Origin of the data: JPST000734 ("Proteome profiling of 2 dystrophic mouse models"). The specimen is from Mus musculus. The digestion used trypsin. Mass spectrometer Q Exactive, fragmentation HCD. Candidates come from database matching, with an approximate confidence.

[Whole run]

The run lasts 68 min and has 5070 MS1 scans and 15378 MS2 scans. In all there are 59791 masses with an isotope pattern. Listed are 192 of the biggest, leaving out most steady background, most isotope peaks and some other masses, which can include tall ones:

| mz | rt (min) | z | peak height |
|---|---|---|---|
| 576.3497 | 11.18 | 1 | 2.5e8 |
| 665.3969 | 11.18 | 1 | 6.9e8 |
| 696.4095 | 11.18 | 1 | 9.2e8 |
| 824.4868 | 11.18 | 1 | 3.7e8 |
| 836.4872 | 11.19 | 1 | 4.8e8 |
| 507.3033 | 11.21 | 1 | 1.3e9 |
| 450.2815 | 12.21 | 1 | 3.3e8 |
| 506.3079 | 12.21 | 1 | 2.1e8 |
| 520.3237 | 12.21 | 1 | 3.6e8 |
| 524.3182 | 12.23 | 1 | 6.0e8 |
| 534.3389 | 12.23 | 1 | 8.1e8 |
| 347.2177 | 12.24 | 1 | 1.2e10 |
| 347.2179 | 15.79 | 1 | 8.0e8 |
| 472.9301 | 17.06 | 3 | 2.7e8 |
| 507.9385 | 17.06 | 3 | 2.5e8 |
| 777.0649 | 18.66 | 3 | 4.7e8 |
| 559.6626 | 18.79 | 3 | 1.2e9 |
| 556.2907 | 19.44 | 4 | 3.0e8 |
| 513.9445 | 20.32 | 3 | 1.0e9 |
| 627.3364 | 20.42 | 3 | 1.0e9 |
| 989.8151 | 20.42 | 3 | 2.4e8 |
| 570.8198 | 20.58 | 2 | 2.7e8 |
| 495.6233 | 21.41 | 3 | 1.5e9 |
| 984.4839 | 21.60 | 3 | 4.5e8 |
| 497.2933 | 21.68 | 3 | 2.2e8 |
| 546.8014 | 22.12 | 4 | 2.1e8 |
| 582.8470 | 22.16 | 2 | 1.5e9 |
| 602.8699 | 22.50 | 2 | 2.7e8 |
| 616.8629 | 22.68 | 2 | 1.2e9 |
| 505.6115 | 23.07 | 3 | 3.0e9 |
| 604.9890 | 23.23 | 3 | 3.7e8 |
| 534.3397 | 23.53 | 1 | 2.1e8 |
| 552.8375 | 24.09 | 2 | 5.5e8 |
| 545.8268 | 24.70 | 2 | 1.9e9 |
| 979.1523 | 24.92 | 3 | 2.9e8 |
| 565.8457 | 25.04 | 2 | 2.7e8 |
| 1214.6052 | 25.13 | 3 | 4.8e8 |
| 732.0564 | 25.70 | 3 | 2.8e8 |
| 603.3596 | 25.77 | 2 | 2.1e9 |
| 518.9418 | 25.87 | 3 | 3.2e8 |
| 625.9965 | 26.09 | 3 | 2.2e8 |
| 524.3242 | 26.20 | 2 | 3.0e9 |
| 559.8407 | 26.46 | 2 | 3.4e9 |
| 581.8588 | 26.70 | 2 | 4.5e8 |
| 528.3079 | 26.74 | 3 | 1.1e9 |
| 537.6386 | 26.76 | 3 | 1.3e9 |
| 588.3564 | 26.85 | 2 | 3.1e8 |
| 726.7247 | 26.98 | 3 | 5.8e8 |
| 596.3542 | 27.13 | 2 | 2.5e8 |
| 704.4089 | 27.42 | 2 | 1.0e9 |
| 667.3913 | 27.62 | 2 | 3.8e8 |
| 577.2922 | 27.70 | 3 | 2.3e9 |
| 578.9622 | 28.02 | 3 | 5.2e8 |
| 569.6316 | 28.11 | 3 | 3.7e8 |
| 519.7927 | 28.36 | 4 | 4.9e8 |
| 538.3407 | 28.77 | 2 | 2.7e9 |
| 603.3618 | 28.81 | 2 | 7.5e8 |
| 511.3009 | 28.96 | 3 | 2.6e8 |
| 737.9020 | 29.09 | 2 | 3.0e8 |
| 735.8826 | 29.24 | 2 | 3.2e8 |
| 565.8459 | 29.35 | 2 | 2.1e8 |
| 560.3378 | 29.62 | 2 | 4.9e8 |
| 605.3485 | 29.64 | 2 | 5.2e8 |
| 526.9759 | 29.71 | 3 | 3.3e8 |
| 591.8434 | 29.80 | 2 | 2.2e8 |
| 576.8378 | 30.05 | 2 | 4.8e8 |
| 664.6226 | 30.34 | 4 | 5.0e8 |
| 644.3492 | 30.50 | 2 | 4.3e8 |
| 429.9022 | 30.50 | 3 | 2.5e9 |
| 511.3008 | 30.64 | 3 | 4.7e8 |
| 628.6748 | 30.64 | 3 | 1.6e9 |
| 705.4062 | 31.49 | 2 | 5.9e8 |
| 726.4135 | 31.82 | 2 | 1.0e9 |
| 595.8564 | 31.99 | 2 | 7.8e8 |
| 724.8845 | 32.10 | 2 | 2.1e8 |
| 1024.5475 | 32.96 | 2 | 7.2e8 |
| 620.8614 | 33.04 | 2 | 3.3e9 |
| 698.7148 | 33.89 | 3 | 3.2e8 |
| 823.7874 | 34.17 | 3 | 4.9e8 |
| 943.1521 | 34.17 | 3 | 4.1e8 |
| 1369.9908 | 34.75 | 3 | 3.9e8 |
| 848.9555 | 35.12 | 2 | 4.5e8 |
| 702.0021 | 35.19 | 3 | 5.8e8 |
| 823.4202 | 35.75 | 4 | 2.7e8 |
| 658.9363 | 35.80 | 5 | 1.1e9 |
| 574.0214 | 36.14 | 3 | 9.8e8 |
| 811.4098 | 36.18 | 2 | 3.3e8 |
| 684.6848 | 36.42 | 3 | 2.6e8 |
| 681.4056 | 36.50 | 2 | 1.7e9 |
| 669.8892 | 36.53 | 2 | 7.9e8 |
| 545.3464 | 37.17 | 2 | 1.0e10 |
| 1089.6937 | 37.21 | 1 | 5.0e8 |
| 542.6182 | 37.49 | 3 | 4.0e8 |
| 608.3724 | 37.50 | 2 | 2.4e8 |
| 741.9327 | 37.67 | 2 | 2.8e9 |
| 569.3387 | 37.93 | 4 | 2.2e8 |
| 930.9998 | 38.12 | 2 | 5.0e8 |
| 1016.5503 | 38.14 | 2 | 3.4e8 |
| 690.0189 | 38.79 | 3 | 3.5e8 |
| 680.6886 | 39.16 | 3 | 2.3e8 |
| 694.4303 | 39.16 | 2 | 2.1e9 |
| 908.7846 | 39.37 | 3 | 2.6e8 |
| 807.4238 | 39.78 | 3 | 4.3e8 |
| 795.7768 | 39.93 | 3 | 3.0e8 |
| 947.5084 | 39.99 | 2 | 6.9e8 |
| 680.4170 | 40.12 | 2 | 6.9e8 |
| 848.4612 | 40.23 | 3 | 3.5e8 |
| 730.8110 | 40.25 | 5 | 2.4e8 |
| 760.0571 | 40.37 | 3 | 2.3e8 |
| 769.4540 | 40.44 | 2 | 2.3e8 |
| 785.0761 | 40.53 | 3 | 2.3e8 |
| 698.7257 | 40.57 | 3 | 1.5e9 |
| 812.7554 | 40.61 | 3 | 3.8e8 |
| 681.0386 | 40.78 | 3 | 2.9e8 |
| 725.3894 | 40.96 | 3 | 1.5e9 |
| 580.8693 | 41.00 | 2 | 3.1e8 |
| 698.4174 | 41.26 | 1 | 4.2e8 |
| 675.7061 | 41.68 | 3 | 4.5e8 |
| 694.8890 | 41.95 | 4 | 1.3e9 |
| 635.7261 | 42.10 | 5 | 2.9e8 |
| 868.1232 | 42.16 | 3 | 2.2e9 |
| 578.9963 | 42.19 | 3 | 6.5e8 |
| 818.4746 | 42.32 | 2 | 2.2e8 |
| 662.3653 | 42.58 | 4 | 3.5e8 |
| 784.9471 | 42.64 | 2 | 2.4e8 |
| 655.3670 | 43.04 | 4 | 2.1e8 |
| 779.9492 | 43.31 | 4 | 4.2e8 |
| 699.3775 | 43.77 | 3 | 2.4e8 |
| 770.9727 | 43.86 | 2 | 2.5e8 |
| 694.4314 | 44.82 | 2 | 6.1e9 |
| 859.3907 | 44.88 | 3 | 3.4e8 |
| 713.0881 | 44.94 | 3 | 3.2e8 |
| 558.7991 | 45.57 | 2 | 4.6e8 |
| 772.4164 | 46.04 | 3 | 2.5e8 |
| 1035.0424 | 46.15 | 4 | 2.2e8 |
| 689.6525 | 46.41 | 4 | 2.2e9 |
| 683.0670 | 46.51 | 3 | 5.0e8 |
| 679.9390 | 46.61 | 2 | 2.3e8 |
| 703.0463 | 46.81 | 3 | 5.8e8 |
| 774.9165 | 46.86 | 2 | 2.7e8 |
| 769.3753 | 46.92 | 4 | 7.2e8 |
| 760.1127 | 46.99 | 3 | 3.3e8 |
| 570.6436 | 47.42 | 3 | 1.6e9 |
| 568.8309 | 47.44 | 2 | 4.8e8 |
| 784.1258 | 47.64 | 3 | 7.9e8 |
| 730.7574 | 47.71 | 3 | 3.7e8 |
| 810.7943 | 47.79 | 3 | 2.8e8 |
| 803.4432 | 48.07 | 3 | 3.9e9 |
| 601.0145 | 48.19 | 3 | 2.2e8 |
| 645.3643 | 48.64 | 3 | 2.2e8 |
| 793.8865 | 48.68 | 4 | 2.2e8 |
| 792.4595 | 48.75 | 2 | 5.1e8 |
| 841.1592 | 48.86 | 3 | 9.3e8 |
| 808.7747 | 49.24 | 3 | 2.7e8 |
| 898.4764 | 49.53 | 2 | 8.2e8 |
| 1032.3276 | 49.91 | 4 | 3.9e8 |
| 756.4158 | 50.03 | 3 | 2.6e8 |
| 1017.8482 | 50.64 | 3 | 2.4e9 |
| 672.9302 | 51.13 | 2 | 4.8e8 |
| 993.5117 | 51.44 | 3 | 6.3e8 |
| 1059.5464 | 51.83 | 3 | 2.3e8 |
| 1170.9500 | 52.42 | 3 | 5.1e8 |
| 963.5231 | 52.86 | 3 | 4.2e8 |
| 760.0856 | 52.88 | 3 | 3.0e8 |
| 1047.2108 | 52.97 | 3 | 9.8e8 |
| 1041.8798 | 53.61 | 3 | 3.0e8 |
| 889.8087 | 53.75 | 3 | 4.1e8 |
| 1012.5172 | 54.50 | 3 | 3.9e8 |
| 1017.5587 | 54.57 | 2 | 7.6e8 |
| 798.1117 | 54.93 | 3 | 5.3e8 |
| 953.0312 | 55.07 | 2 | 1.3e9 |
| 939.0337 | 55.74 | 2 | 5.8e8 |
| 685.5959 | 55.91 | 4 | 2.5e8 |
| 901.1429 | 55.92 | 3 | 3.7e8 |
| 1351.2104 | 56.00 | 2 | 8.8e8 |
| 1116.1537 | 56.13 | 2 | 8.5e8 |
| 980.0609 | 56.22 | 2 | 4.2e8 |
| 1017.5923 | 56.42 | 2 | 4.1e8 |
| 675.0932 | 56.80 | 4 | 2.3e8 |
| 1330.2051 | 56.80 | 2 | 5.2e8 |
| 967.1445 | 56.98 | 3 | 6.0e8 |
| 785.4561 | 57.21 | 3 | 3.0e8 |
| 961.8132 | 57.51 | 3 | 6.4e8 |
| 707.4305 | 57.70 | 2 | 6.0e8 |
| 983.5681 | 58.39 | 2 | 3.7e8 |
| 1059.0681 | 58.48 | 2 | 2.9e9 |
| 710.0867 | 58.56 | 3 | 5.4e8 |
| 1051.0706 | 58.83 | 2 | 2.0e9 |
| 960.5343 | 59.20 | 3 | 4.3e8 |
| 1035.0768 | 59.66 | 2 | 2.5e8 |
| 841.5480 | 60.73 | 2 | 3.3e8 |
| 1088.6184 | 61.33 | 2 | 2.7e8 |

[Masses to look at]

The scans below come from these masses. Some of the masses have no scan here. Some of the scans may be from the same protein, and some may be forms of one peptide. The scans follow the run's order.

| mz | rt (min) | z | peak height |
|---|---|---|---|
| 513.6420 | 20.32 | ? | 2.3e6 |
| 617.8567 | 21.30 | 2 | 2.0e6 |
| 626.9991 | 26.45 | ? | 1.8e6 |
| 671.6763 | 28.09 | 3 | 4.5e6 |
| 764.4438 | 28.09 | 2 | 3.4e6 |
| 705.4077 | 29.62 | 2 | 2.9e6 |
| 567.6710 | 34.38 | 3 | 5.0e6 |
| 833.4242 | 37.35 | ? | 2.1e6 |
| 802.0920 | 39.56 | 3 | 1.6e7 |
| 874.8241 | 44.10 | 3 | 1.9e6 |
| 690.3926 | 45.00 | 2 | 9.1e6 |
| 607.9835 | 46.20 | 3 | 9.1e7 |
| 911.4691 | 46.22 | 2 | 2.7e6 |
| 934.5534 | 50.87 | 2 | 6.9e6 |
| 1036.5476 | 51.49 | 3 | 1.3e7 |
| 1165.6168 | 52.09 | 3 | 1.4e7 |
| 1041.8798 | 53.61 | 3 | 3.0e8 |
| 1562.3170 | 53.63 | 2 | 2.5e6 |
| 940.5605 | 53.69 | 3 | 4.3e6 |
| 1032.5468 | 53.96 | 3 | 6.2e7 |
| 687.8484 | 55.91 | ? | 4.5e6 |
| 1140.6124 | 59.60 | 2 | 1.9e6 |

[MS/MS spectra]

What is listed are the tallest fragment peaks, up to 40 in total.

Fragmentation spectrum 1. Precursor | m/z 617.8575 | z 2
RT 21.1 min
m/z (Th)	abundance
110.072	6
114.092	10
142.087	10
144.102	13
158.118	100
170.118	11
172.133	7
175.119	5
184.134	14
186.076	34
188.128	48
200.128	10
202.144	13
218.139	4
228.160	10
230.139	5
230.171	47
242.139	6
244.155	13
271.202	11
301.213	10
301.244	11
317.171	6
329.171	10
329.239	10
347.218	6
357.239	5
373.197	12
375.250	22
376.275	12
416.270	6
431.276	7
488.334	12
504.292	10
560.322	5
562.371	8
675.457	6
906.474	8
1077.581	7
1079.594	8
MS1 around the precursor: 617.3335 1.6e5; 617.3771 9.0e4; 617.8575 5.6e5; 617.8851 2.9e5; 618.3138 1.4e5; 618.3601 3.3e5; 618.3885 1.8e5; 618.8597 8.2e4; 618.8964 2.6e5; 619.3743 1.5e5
Candidate sequences:
#1 [TMT6plex]-VSAQ[Deamidated]NEK[TMT6plex] | 0.20
#2 [TMT6plex]-VSAQN[Deamidated]EK[TMT6plex] | 0.10
The fragments leave the site open.
What each peak is, assuming the first: 230.17 -> intact tag; 301.24 -> a1; 329.24 -> b1; 376.28 -> y1; 416.27 -> b2; 906.47 -> y6

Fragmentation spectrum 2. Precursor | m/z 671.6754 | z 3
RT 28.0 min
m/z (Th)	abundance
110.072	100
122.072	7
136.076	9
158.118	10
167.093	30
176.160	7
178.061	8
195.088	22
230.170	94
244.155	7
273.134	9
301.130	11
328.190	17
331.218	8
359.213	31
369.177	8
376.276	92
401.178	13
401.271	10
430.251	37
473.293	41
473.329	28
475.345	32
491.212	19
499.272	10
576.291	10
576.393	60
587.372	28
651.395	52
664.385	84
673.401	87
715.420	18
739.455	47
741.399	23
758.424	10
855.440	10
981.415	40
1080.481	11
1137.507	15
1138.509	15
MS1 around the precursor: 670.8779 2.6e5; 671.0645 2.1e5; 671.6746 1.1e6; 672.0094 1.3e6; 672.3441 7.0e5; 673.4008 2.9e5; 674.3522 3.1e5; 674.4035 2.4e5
Candidate sequences:
#1 [TMT6plex]-EAC[Trioxidation]REDVGHYTVK[TMT6plex] | 0.85
What each peak is: 110.07 -> Imm-H; 136.08 -> Imm-Y; 167.09 -> int. GH-CO; 195.09 -> int. GH; 230.17 -> intact tag; 273.13 -> int. HY-CO; 301.13 -> int. HY; 331.22 -> a1; 359.21 -> b1; 369.18 -> b4^2; 376.28 -> y1; 401.18 -> int. RED; 430.25 -> b2; 475.35 -> y2; 491.21 -> b6^2; 576.39 -> y3; 739.46 -> y4; 981.42 -> b6; 1080.48 -> b7; 1137.51 -> b8; 1138.51 -> b8 isotope

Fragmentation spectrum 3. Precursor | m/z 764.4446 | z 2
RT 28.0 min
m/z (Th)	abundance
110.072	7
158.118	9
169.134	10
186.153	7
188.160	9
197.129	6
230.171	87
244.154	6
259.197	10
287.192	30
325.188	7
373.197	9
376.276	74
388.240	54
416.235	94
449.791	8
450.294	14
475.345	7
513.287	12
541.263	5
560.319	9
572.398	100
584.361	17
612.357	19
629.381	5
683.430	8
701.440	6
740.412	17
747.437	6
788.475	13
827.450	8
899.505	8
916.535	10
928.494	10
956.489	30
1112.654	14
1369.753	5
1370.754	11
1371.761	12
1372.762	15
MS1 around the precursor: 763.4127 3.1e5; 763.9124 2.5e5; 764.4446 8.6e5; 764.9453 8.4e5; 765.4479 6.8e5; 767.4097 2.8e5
Candidate sequences:
#1 [TMT6plex]-GEPVQSEPVK[TMT6plex] | 0.99
What each peak is: 169.13 -> int. PV-CO; 197.13 -> int. PV; 230.17 -> intact tag; 259.20 -> a1; 287.19 -> b1; 325.19 -> int. PVQ; 376.28 -> y1; 388.24 -> a2; 416.24 -> b2; 475.35 -> y2; 513.29 -> b3; 541.26 -> int. PVQSE; 572.40 -> y3; 584.36 -> a4; 612.36 -> b4; 683.43 -> y4-H2O; 701.44 -> y4; 740.41 -> b5; 788.48 -> y5; 827.45 -> b6; 899.51 -> y6-NH3; 916.54 -> y6; 928.49 -> a7; 956.49 -> b7; 1112.65 -> y8

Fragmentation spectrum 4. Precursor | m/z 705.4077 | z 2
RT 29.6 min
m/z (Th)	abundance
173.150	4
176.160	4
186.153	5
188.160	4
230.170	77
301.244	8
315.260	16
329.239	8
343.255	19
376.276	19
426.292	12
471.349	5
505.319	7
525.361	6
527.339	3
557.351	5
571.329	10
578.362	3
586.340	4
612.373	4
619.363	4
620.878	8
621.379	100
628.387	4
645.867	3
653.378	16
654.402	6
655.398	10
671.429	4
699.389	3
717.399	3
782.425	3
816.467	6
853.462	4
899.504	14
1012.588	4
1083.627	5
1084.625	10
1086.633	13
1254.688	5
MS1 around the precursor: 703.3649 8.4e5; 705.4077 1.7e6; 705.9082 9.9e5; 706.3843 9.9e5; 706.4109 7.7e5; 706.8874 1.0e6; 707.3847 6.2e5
Candidate sequences:
#1 [TMT6plex]-VK[Succinyl]AYNEK[TMT6plex] | 0.40
What each peak is: 230.17 -> intact tag; 301.24 -> a1; 329.24 -> b1; 376.28 -> y1; 505.32 -> y2; 557.35 -> b2; 619.36 -> y3; 628.39 -> b3; 782.43 -> y4; 853.46 -> y5

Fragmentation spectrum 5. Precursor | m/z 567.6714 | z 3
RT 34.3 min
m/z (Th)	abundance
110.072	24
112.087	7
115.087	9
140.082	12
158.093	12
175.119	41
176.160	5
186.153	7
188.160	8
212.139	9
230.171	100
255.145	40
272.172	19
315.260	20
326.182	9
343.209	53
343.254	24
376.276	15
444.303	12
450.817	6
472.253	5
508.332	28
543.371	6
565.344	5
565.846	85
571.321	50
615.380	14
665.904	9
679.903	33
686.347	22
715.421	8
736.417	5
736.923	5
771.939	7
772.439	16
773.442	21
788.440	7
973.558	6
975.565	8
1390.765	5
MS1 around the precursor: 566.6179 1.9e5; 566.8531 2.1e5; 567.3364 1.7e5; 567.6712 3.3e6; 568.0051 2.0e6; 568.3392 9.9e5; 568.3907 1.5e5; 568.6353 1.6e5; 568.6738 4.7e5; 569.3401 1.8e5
Candidate sequences:
#1 [TMT6plex]-ITVK[TMT6plex]DDVEAPR | 0.99
What each peak is: 112.09 -> Imm-R-NH3; 158.09 -> y1-NH3; 175.12 -> y1; 230.17 -> intact tag; 255.15 -> y2-NH3; 272.17 -> y2; 315.26 -> a1; 326.18 -> y3-NH3; 343.21 -> y3; 343.25 -> b1; 444.30 -> b2; 450.82 -> b4^2; 472.25 -> y4; 508.33 -> b5^2; 543.37 -> b3; 565.85 -> b6^2; 571.32 -> y5; 615.38 -> b7^2; 679.90 -> b8^2; 686.35 -> y6; 715.42 -> b9^2

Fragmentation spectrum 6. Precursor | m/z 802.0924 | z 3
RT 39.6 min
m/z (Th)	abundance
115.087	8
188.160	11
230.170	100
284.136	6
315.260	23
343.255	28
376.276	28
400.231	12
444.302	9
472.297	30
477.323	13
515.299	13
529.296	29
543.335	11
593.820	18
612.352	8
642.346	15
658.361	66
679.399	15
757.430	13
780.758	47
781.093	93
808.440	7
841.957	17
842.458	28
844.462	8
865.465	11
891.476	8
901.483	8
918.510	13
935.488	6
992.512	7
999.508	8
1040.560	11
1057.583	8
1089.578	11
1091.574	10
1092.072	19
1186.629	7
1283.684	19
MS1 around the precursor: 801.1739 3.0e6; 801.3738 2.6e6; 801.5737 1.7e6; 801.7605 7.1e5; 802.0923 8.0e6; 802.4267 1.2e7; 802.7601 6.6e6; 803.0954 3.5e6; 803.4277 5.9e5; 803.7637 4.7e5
Candidate sequences:
#1 [TMT6plex]-LEADVSGRPPPTM[Oxidation]EW[Oxidation]TK[TMT6plex] | 0.70
#2 [TMT6plex]-LEADVSGRP[Oxidation]PPTMEW[Oxidation]TK[TMT6plex] | 0.05
#3 [TMT6plex]-LEADVSGRPP[Oxidation]PTMEW[Oxidation]TK[TMT6plex] | 0.05
#4 [TMT6plex]-LEADVSGRPPP[Oxidation]TMEW[Oxidation]TK[TMT6plex] | 0.05
The fragments leave the site open.
What each peak is, assuming the first: 230.17 -> intact tag; 315.26 -> a1; 343.26 -> b1; 376.28 -> y1; 400.23 -> int. VSGR; 444.30 -> a2; 472.30 -> b2; 477.32 -> y2; 529.30 -> b8^2; 543.34 -> b3; 658.36 -> b4; 679.40 -> y3; 757.43 -> b5; 780.76 -> prec-CH4SO^3; 781.09 -> prec-CH4SO^3 isotope; 808.44 -> y4; 844.46 -> b6; 891.48 -> y5-CH4SO; 901.48 -> b7; 1040.56 -> b8-NH3; 1057.58 -> b8; 1089.58 -> y7-CH4SO; 1186.63 -> y8-CH4SO; 1283.68 -> y9-CH4SO

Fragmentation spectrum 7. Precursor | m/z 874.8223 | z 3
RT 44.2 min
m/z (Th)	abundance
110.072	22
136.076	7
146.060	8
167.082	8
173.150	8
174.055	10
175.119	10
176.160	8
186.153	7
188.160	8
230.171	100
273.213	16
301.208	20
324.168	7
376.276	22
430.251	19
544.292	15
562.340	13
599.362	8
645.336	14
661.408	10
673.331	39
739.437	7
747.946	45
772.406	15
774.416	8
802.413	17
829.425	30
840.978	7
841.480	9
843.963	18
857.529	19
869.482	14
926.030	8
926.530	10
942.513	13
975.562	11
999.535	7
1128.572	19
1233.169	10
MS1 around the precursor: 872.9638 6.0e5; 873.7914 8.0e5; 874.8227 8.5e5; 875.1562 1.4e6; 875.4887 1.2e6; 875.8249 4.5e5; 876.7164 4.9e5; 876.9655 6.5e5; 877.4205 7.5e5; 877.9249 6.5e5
Candidate sequences:
#1 [TMT6plex]-AENEVGIGEPSLPSRPVVAK[TMT6plex]D | 0.99
What each peak is: 230.17 -> intact tag; 273.21 -> a1; 301.21 -> b1; 430.25 -> b2; 544.29 -> b3; 562.34 -> y3; 599.36 -> y9^2; 645.34 -> a4; 661.41 -> y4; 673.33 -> b4; 739.44 -> y12-NH3^2; 747.95 -> y12^2; 772.41 -> b5; 829.43 -> b6; 840.98 -> y14^2; 841.48 -> y14^2 isotope; 857.53 -> y6; 926.03 -> y16^2; 926.53 -> y16^2 isotope; 942.51 -> b7; 975.56 -> y17^2; 999.54 -> b8; 1128.57 -> b9

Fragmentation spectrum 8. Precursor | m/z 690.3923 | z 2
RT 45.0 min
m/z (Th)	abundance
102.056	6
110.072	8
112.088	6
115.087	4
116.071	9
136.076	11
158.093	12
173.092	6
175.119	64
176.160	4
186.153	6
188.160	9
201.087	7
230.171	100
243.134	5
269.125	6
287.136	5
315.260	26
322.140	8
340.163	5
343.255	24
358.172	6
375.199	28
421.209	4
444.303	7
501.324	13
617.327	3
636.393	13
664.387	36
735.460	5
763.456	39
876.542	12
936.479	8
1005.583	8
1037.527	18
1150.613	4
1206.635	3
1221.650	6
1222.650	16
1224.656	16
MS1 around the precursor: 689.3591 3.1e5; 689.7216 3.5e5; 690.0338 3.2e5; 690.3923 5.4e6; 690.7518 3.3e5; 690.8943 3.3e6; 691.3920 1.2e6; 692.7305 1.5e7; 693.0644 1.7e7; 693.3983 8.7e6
Candidate sequences:
#1 [TMT6plex]-ITGYVIEAQ[Deamidated]R | 0.99
What each peak is: 102.06 -> Imm-E; 112.09 -> Imm-R-NH3; 136.08 -> Imm-Y; 158.09 -> y1-NH3; 173.09 -> int. EA-CO; 175.12 -> y1; 201.09 -> int. EA; 230.17 -> intact tag; 243.13 -> int. IE; 287.14 -> y2-NH3; 315.26 -> a1; 322.14 -> int. TGY; 343.26 -> b1; 358.17 -> y3-NH3; 375.20 -> y3; 421.21 -> int. TGYV; 444.30 -> b2; 501.32 -> b3; 617.33 -> y5; 636.39 -> a4; 664.39 -> b4; 735.46 -> a5; 763.46 -> b5; 876.54 -> b6; 936.48 -> y8; 1005.58 -> b7; 1037.53 -> y9

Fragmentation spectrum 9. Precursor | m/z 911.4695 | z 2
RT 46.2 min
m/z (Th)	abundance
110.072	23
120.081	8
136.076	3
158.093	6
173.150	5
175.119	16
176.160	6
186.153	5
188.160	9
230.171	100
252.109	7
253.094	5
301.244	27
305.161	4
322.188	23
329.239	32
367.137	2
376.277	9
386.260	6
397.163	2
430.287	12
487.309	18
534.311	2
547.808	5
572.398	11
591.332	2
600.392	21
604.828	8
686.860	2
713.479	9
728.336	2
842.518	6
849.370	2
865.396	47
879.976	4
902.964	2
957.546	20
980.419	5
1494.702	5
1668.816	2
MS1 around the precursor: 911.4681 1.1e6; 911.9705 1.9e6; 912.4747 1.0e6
Candidate sequences:
#1 [TMT6plex]-VTGLLEN[Deamidated]HNYEFR | 0.99
What each peak is: 110.07 -> Imm-H; 120.08 -> Imm-F; 136.08 -> Imm-Y; 158.09 -> y1-NH3; 175.12 -> y1; 230.17 -> intact tag; 252.11 -> int. HN; 253.09 -> int. N[Deamidated]H; 301.24 -> a1; 305.16 -> y2-NH3; 322.19 -> y2; 329.24 -> b1; 367.14 -> int. N[Deamidated]HN; 430.29 -> b2; 487.31 -> b3; 547.81 -> b8^2; 572.40 -> a4; 600.39 -> b4; 604.83 -> b9^2; 713.48 -> b5; 728.34 -> y5; 842.52 -> b6; 865.40 -> y6; 902.96 -> prec-NH3^2; 957.55 -> b7; 980.42 -> y7

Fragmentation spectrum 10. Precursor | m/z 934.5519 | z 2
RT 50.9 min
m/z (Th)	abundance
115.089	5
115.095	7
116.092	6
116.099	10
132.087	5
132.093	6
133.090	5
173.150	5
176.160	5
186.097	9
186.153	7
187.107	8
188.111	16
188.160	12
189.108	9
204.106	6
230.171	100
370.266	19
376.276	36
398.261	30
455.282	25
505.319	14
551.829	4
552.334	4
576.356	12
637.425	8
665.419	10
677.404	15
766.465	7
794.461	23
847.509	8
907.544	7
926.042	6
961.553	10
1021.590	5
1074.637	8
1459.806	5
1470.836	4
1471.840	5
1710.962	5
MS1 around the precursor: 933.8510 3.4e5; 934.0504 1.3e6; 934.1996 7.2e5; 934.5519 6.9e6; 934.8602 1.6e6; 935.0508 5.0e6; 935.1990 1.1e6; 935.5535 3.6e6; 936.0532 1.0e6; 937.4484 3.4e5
Candidate sequences:
#1 [TMT6plex]-PAGPLEINGLTAEK[TMT6plex] | 0.99
What each peak is: 230.17 -> intact tag; 370.27 -> a2; 376.28 -> y1; 398.26 -> b2; 455.28 -> b3; 505.32 -> y2; 552.33 -> b4; 576.36 -> y3; 637.43 -> a5; 665.42 -> b5; 677.40 -> y4; 766.47 -> a6; 794.46 -> b6; 847.51 -> y6; 907.54 -> b7; 926.04 -> prec-NH3^2; 961.55 -> y7; 1021.59 -> b8; 1074.64 -> y8; 1470.84 -> y12; 1471.84 -> y12 isotope

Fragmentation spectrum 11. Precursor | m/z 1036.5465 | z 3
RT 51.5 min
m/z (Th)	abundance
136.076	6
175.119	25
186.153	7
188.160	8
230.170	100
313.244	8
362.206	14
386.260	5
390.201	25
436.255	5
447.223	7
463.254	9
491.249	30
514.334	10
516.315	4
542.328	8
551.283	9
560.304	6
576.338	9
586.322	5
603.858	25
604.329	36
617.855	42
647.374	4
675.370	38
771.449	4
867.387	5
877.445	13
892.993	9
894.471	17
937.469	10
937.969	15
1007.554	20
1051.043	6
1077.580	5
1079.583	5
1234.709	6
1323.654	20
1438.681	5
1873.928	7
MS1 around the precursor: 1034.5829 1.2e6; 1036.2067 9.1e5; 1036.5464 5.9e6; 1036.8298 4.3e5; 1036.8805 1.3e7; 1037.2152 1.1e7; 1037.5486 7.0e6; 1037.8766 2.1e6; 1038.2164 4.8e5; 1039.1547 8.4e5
Candidate sequences:
#1 [TMT6plex]-C[Carbamidomethyl]TLAW[Oxidation]K[TMT6plex]PPLQDGGSDITNYIVER | 0.90
What each peak is: 136.08 -> Imm-Y; 175.12 -> y1; 230.17 -> intact tag; 362.21 -> a1; 390.20 -> b1; 436.26 -> int. PPLQ; 463.25 -> a2; 491.25 -> b2; 516.32 -> y4; 551.28 -> int. PPLQD; 576.34 -> a3; 586.32 -> b3-H2O; 604.33 -> b3; 617.86 -> b6^2; 647.37 -> a4; 675.37 -> b4; 771.45 -> b9^2; 877.45 -> b5; 892.99 -> b11^2; 894.47 -> y7; 937.47 -> y17^2; 937.97 -> y17^2 isotope; 1007.55 -> y8; 1051.04 -> b15^2; 1234.71 -> b6; 1323.65 -> y12; 1438.68 -> y13; 1873.93 -> y17

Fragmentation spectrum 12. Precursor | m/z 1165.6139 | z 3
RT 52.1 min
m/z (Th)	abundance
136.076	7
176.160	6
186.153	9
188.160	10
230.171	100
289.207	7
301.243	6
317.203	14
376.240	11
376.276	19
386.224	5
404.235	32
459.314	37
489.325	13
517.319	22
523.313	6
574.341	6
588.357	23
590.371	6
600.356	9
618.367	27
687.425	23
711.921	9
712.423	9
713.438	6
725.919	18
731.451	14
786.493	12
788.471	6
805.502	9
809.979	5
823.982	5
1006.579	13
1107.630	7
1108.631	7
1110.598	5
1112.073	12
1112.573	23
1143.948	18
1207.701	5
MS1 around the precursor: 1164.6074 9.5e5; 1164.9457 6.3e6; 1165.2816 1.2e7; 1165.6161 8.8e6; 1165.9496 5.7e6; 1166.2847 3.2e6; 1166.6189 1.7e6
Candidate sequences:
#1 [TMT6plex]-SSITLGW[Oxidation]SK[TMT6plex]PVYDGGSDVTGYVVEM[Oxidation]K[TMT6plex] | 0.20
#2 [TMT6plex]-SSITLGWSK[TMT6plex]P[Oxidation]VYDGGSDVTGYVVEM[Oxidation]K[TMT6plex] | 0.10
The fragments leave the site open.
What each peak is, assuming the first: 136.08 -> Imm-Y; 230.17 -> intact tag; 289.21 -> a1; 317.20 -> b1; 376.24 -> a2; 376.28 -> y1; 386.22 -> b2-H2O; 404.24 -> b2; 459.31 -> y2-CH4SO; 489.33 -> a3; 517.32 -> b3; 523.31 -> y2; 588.36 -> y3-CH4SO; 590.37 -> a4; 600.36 -> b4-H2O; 618.37 -> b4; 687.43 -> y4-CH4SO; 713.44 -> b5-H2O; 731.45 -> b5; 786.49 -> y5-CH4SO; 788.47 -> b6; 1006.58 -> y7-CH4SO; 1107.63 -> y8-CH4SO; 1108.63 -> y8-CH4SO isotope

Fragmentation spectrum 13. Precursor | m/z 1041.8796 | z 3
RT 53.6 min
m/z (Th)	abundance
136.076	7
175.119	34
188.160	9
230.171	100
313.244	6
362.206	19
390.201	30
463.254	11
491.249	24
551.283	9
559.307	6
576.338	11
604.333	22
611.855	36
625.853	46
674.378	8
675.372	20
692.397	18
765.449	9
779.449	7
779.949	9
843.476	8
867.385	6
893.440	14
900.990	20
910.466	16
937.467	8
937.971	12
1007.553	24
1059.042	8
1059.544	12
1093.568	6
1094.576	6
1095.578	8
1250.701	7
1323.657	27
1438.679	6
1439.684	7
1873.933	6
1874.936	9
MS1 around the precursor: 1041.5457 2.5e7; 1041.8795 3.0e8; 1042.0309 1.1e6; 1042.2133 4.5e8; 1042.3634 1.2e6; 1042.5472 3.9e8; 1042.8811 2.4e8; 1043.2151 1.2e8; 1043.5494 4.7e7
Relative to scan 11, the neutral mass is about 16.00 Da heavier. The peaks in common include that scan's b3, b4, y1, y8, y12, y13, y17 and y17^2. Moved by the same mass, divided by the ion's charge: that scan's b5 to 893.44, b6 to 1250.70, b6^2 to 625.85, b9^2 to 779.45, b11^2 to 900.99.
Candidate sequences:
#1 [TMT6plex]-C[Carbamidomethyl]TLAW[Dioxidation]K[TMT6plex]PPLQDGGSDITNYIVER | 0.90
What each peak is: 136.08 -> Imm-Y; 175.12 -> y1; 230.17 -> intact tag; 362.21 -> a1; 390.20 -> b1; 463.25 -> a2; 491.25 -> b2; 551.28 -> int. PPLQD; 576.34 -> a3; 604.33 -> b3; 625.85 -> b6^2; 674.38 -> b7^2; 675.37 -> b4; 779.45 -> b9^2; 779.95 -> b9^2 isotope; 843.48 -> b10^2; 893.44 -> b5; 900.99 -> b11^2; 937.47 -> y17^2; 937.97 -> y17^2 isotope; 1007.55 -> y8; 1059.04 -> b15^2; 1059.54 -> b15^2 isotope; 1250.70 -> b6; 1323.66 -> y12; 1438.68 -> y13; 1439.68 -> y13 isotope; 1873.93 -> y17; 1874.94 -> y17 isotope

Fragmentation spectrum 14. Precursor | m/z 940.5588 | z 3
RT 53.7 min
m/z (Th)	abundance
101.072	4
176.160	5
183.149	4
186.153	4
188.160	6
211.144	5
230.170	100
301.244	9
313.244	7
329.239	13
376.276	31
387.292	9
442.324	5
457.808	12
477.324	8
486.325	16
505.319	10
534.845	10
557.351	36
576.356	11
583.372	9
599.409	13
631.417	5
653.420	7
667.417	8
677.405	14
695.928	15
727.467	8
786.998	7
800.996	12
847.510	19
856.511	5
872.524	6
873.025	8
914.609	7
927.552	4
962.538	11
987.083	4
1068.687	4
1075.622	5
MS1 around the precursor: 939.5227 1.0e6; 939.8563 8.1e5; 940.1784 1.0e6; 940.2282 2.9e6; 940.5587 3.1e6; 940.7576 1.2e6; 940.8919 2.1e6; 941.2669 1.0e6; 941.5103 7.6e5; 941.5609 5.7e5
Candidate sequences:
#1 [TMT6plex]-VLDK[TMT6plex]PGPPAGP[Oxidation]LEINGLTAEK[TMT6plex] | 0.45
What each peak is: 230.17 -> intact tag; 301.24 -> a1; 329.24 -> b1; 376.28 -> y1; 442.32 -> b2; 457.81 -> b4^2; 505.32 -> y2; 534.85 -> b6^2; 557.35 -> b3; 576.36 -> y3; 583.37 -> b7^2; 667.42 -> b9^2; 677.41 -> y4; 695.93 -> b10^2; 847.51 -> y6; 914.61 -> b4; 987.08 -> b15^2; 1068.69 -> b6

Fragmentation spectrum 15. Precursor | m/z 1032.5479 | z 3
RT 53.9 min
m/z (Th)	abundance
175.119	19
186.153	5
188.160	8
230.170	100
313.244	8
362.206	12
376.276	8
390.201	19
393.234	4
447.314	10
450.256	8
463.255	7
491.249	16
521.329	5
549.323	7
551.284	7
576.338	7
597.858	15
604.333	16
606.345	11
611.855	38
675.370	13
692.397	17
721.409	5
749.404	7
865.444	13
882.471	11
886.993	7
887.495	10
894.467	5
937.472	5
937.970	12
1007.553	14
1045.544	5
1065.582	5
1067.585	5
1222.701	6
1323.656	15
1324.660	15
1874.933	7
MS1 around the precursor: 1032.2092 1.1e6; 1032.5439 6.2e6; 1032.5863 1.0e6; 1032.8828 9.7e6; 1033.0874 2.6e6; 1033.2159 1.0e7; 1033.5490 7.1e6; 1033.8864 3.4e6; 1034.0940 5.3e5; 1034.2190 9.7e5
Candidate sequences:
#1 [TMT6plex]-C[Carbamidomethyl]TLAW[Trp->Kynurenin]K[TMT6plex]PPLQDGGSDITNYIVER | 0.40
What each peak is: 175.12 -> y1; 230.17 -> intact tag; 362.21 -> a1; 390.20 -> b1; 463.26 -> a2; 491.25 -> b2; 551.28 -> int. PPLQD; 576.34 -> a3; 604.33 -> b3; 611.86 -> b6^2; 675.37 -> b4; 865.44 -> b5; 886.99 -> b11^2; 887.50 -> b11^2 isotope; 894.47 -> y7; 937.47 -> y17^2; 1007.55 -> y8; 1222.70 -> b6; 1323.66 -> y12; 1324.66 -> y12 isotope

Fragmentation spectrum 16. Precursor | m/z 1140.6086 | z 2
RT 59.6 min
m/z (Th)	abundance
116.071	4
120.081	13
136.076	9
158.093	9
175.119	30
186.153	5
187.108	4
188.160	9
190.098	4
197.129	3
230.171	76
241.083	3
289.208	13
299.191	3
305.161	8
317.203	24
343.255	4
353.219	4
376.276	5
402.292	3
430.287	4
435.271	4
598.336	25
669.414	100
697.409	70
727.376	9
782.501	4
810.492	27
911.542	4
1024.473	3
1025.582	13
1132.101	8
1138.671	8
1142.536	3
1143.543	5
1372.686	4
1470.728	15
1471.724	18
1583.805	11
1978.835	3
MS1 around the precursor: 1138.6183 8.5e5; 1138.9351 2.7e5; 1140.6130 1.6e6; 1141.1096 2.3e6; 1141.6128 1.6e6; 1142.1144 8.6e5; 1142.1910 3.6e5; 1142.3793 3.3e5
Candidate sequences:
#1 [TMT6plex]-SLD[Dehydrated]AVITNLTQGEEYLFR | 0.85
What each peak is: 120.08 -> Imm-F; 136.08 -> Imm-Y; 158.09 -> y1-NH3; 175.12 -> y1; 230.17 -> intact tag; 289.21 -> a1; 305.16 -> y2-NH3; 317.20 -> b1; 402.29 -> a2; 430.29 -> b2; 435.27 -> y3; 598.34 -> b4; 669.41 -> a5; 697.41 -> b5; 727.38 -> y5; 782.50 -> a6; 810.49 -> b6; 911.54 -> b7; 1024.47 -> y8-NH3; 1025.58 -> b8; 1132.10 -> prec-NH3^2; 1138.67 -> b9; 1142.54 -> y9; 1143.54 -> y9 isotope; 1470.73 -> y12; 1471.72 -> y12 isotope; 1583.81 -> y13

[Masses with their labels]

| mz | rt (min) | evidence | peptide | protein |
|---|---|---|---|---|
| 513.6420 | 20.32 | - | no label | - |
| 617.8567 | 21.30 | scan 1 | [TMT6plex]-VSAQ[Deamidated]NEK[TMT6plex] (only a guess) | Ttn, if the peptide is right |
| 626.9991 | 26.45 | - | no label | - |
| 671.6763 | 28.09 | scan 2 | [TMT6plex]-EAC[Trioxidation]REDVGHYTVK[TMT6plex] | Ttn |
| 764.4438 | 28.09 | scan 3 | [TMT6plex]-GEPVQSEPVK[TMT6plex] | Ttn |
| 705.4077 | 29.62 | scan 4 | [TMT6plex]-VK[Succinyl]AYNEK[TMT6plex] (only a guess) | Ttn, if the peptide is right |
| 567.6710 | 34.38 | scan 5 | [TMT6plex]-ITVK[TMT6plex]DDVEAPR | Ttn |
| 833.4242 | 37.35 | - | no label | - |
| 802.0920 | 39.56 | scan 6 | [TMT6plex]-LEADVSGRPPPTM[Oxidation]EW[Oxidation]TK[TMT6plex] (site uncertain) | Ttn |
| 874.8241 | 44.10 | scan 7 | [TMT6plex]-AENEVGIGEPSLPSRPVVAK[TMT6plex]D | Ttn |
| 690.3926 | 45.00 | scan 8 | [TMT6plex]-ITGYVIEAQ[Deamidated]R | Ttn |
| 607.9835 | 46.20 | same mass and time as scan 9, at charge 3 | [TMT6plex]-VTGLLEN[Deamidated]HNYEFR | Ttn |
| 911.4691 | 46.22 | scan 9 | [TMT6plex]-VTGLLEN[Deamidated]HNYEFR | Ttn |
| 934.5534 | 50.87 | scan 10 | [TMT6plex]-PAGPLEINGLTAEK[TMT6plex] | Ttn |
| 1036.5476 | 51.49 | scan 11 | [TMT6plex]-C[Carbamidomethyl]TLAW[Oxidation]K[TMT6plex]PPLQDGGSDITNYIVER | Ttn |
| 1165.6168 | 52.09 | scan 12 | [TMT6plex]-SSITLGW[Oxidation]SK[TMT6plex]PVYDGGSDVTGYVVEM[Oxidation]K[TMT6plex] (only a guess) | Ttn, if the peptide is right |
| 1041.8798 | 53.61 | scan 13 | [TMT6plex]-C[Carbamidomethyl]TLAW[Dioxidation]K[TMT6plex]PPLQDGGSDITNYIVER | Ttn |
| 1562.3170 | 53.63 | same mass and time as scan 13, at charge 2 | [TMT6plex]-C[Carbamidomethyl]TLAW[Dioxidation]K[TMT6plex]PPLQDGGSDITNYIVER | Ttn |
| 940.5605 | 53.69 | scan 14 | [TMT6plex]-VLDK[TMT6plex]PGPPAGP[Oxidation]LEINGLTAEK[TMT6plex] (only a guess) | Ttn, if the peptide is right |
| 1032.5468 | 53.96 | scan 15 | [TMT6plex]-C[Carbamidomethyl]TLAW[Trp->Kynurenin]K[TMT6plex]PPLQDGGSDITNYIVER (only a guess) | Ttn, if the peptide is right |
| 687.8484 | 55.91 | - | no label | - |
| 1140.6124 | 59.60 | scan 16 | [TMT6plex]-SLD[Dehydrated]AVITNLTQGEEYLFR | Ttn |

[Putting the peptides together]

- Scans 2, 3, 5, 6, 7, 8, 9, 10, 11, 13 and 16: 10 peptides of Titin (Ttn, A2ASS6). These scans cover residues 20261-20281, 22344-22353, 22785-22794, 23270-23286, 23998-24010, 24443-24465, 24587-24599, 24974-24991, 27567-27577 and 27675-27688 of its 35213 residues. Scans 1, 4, 12, 14 and 15 may belong here too.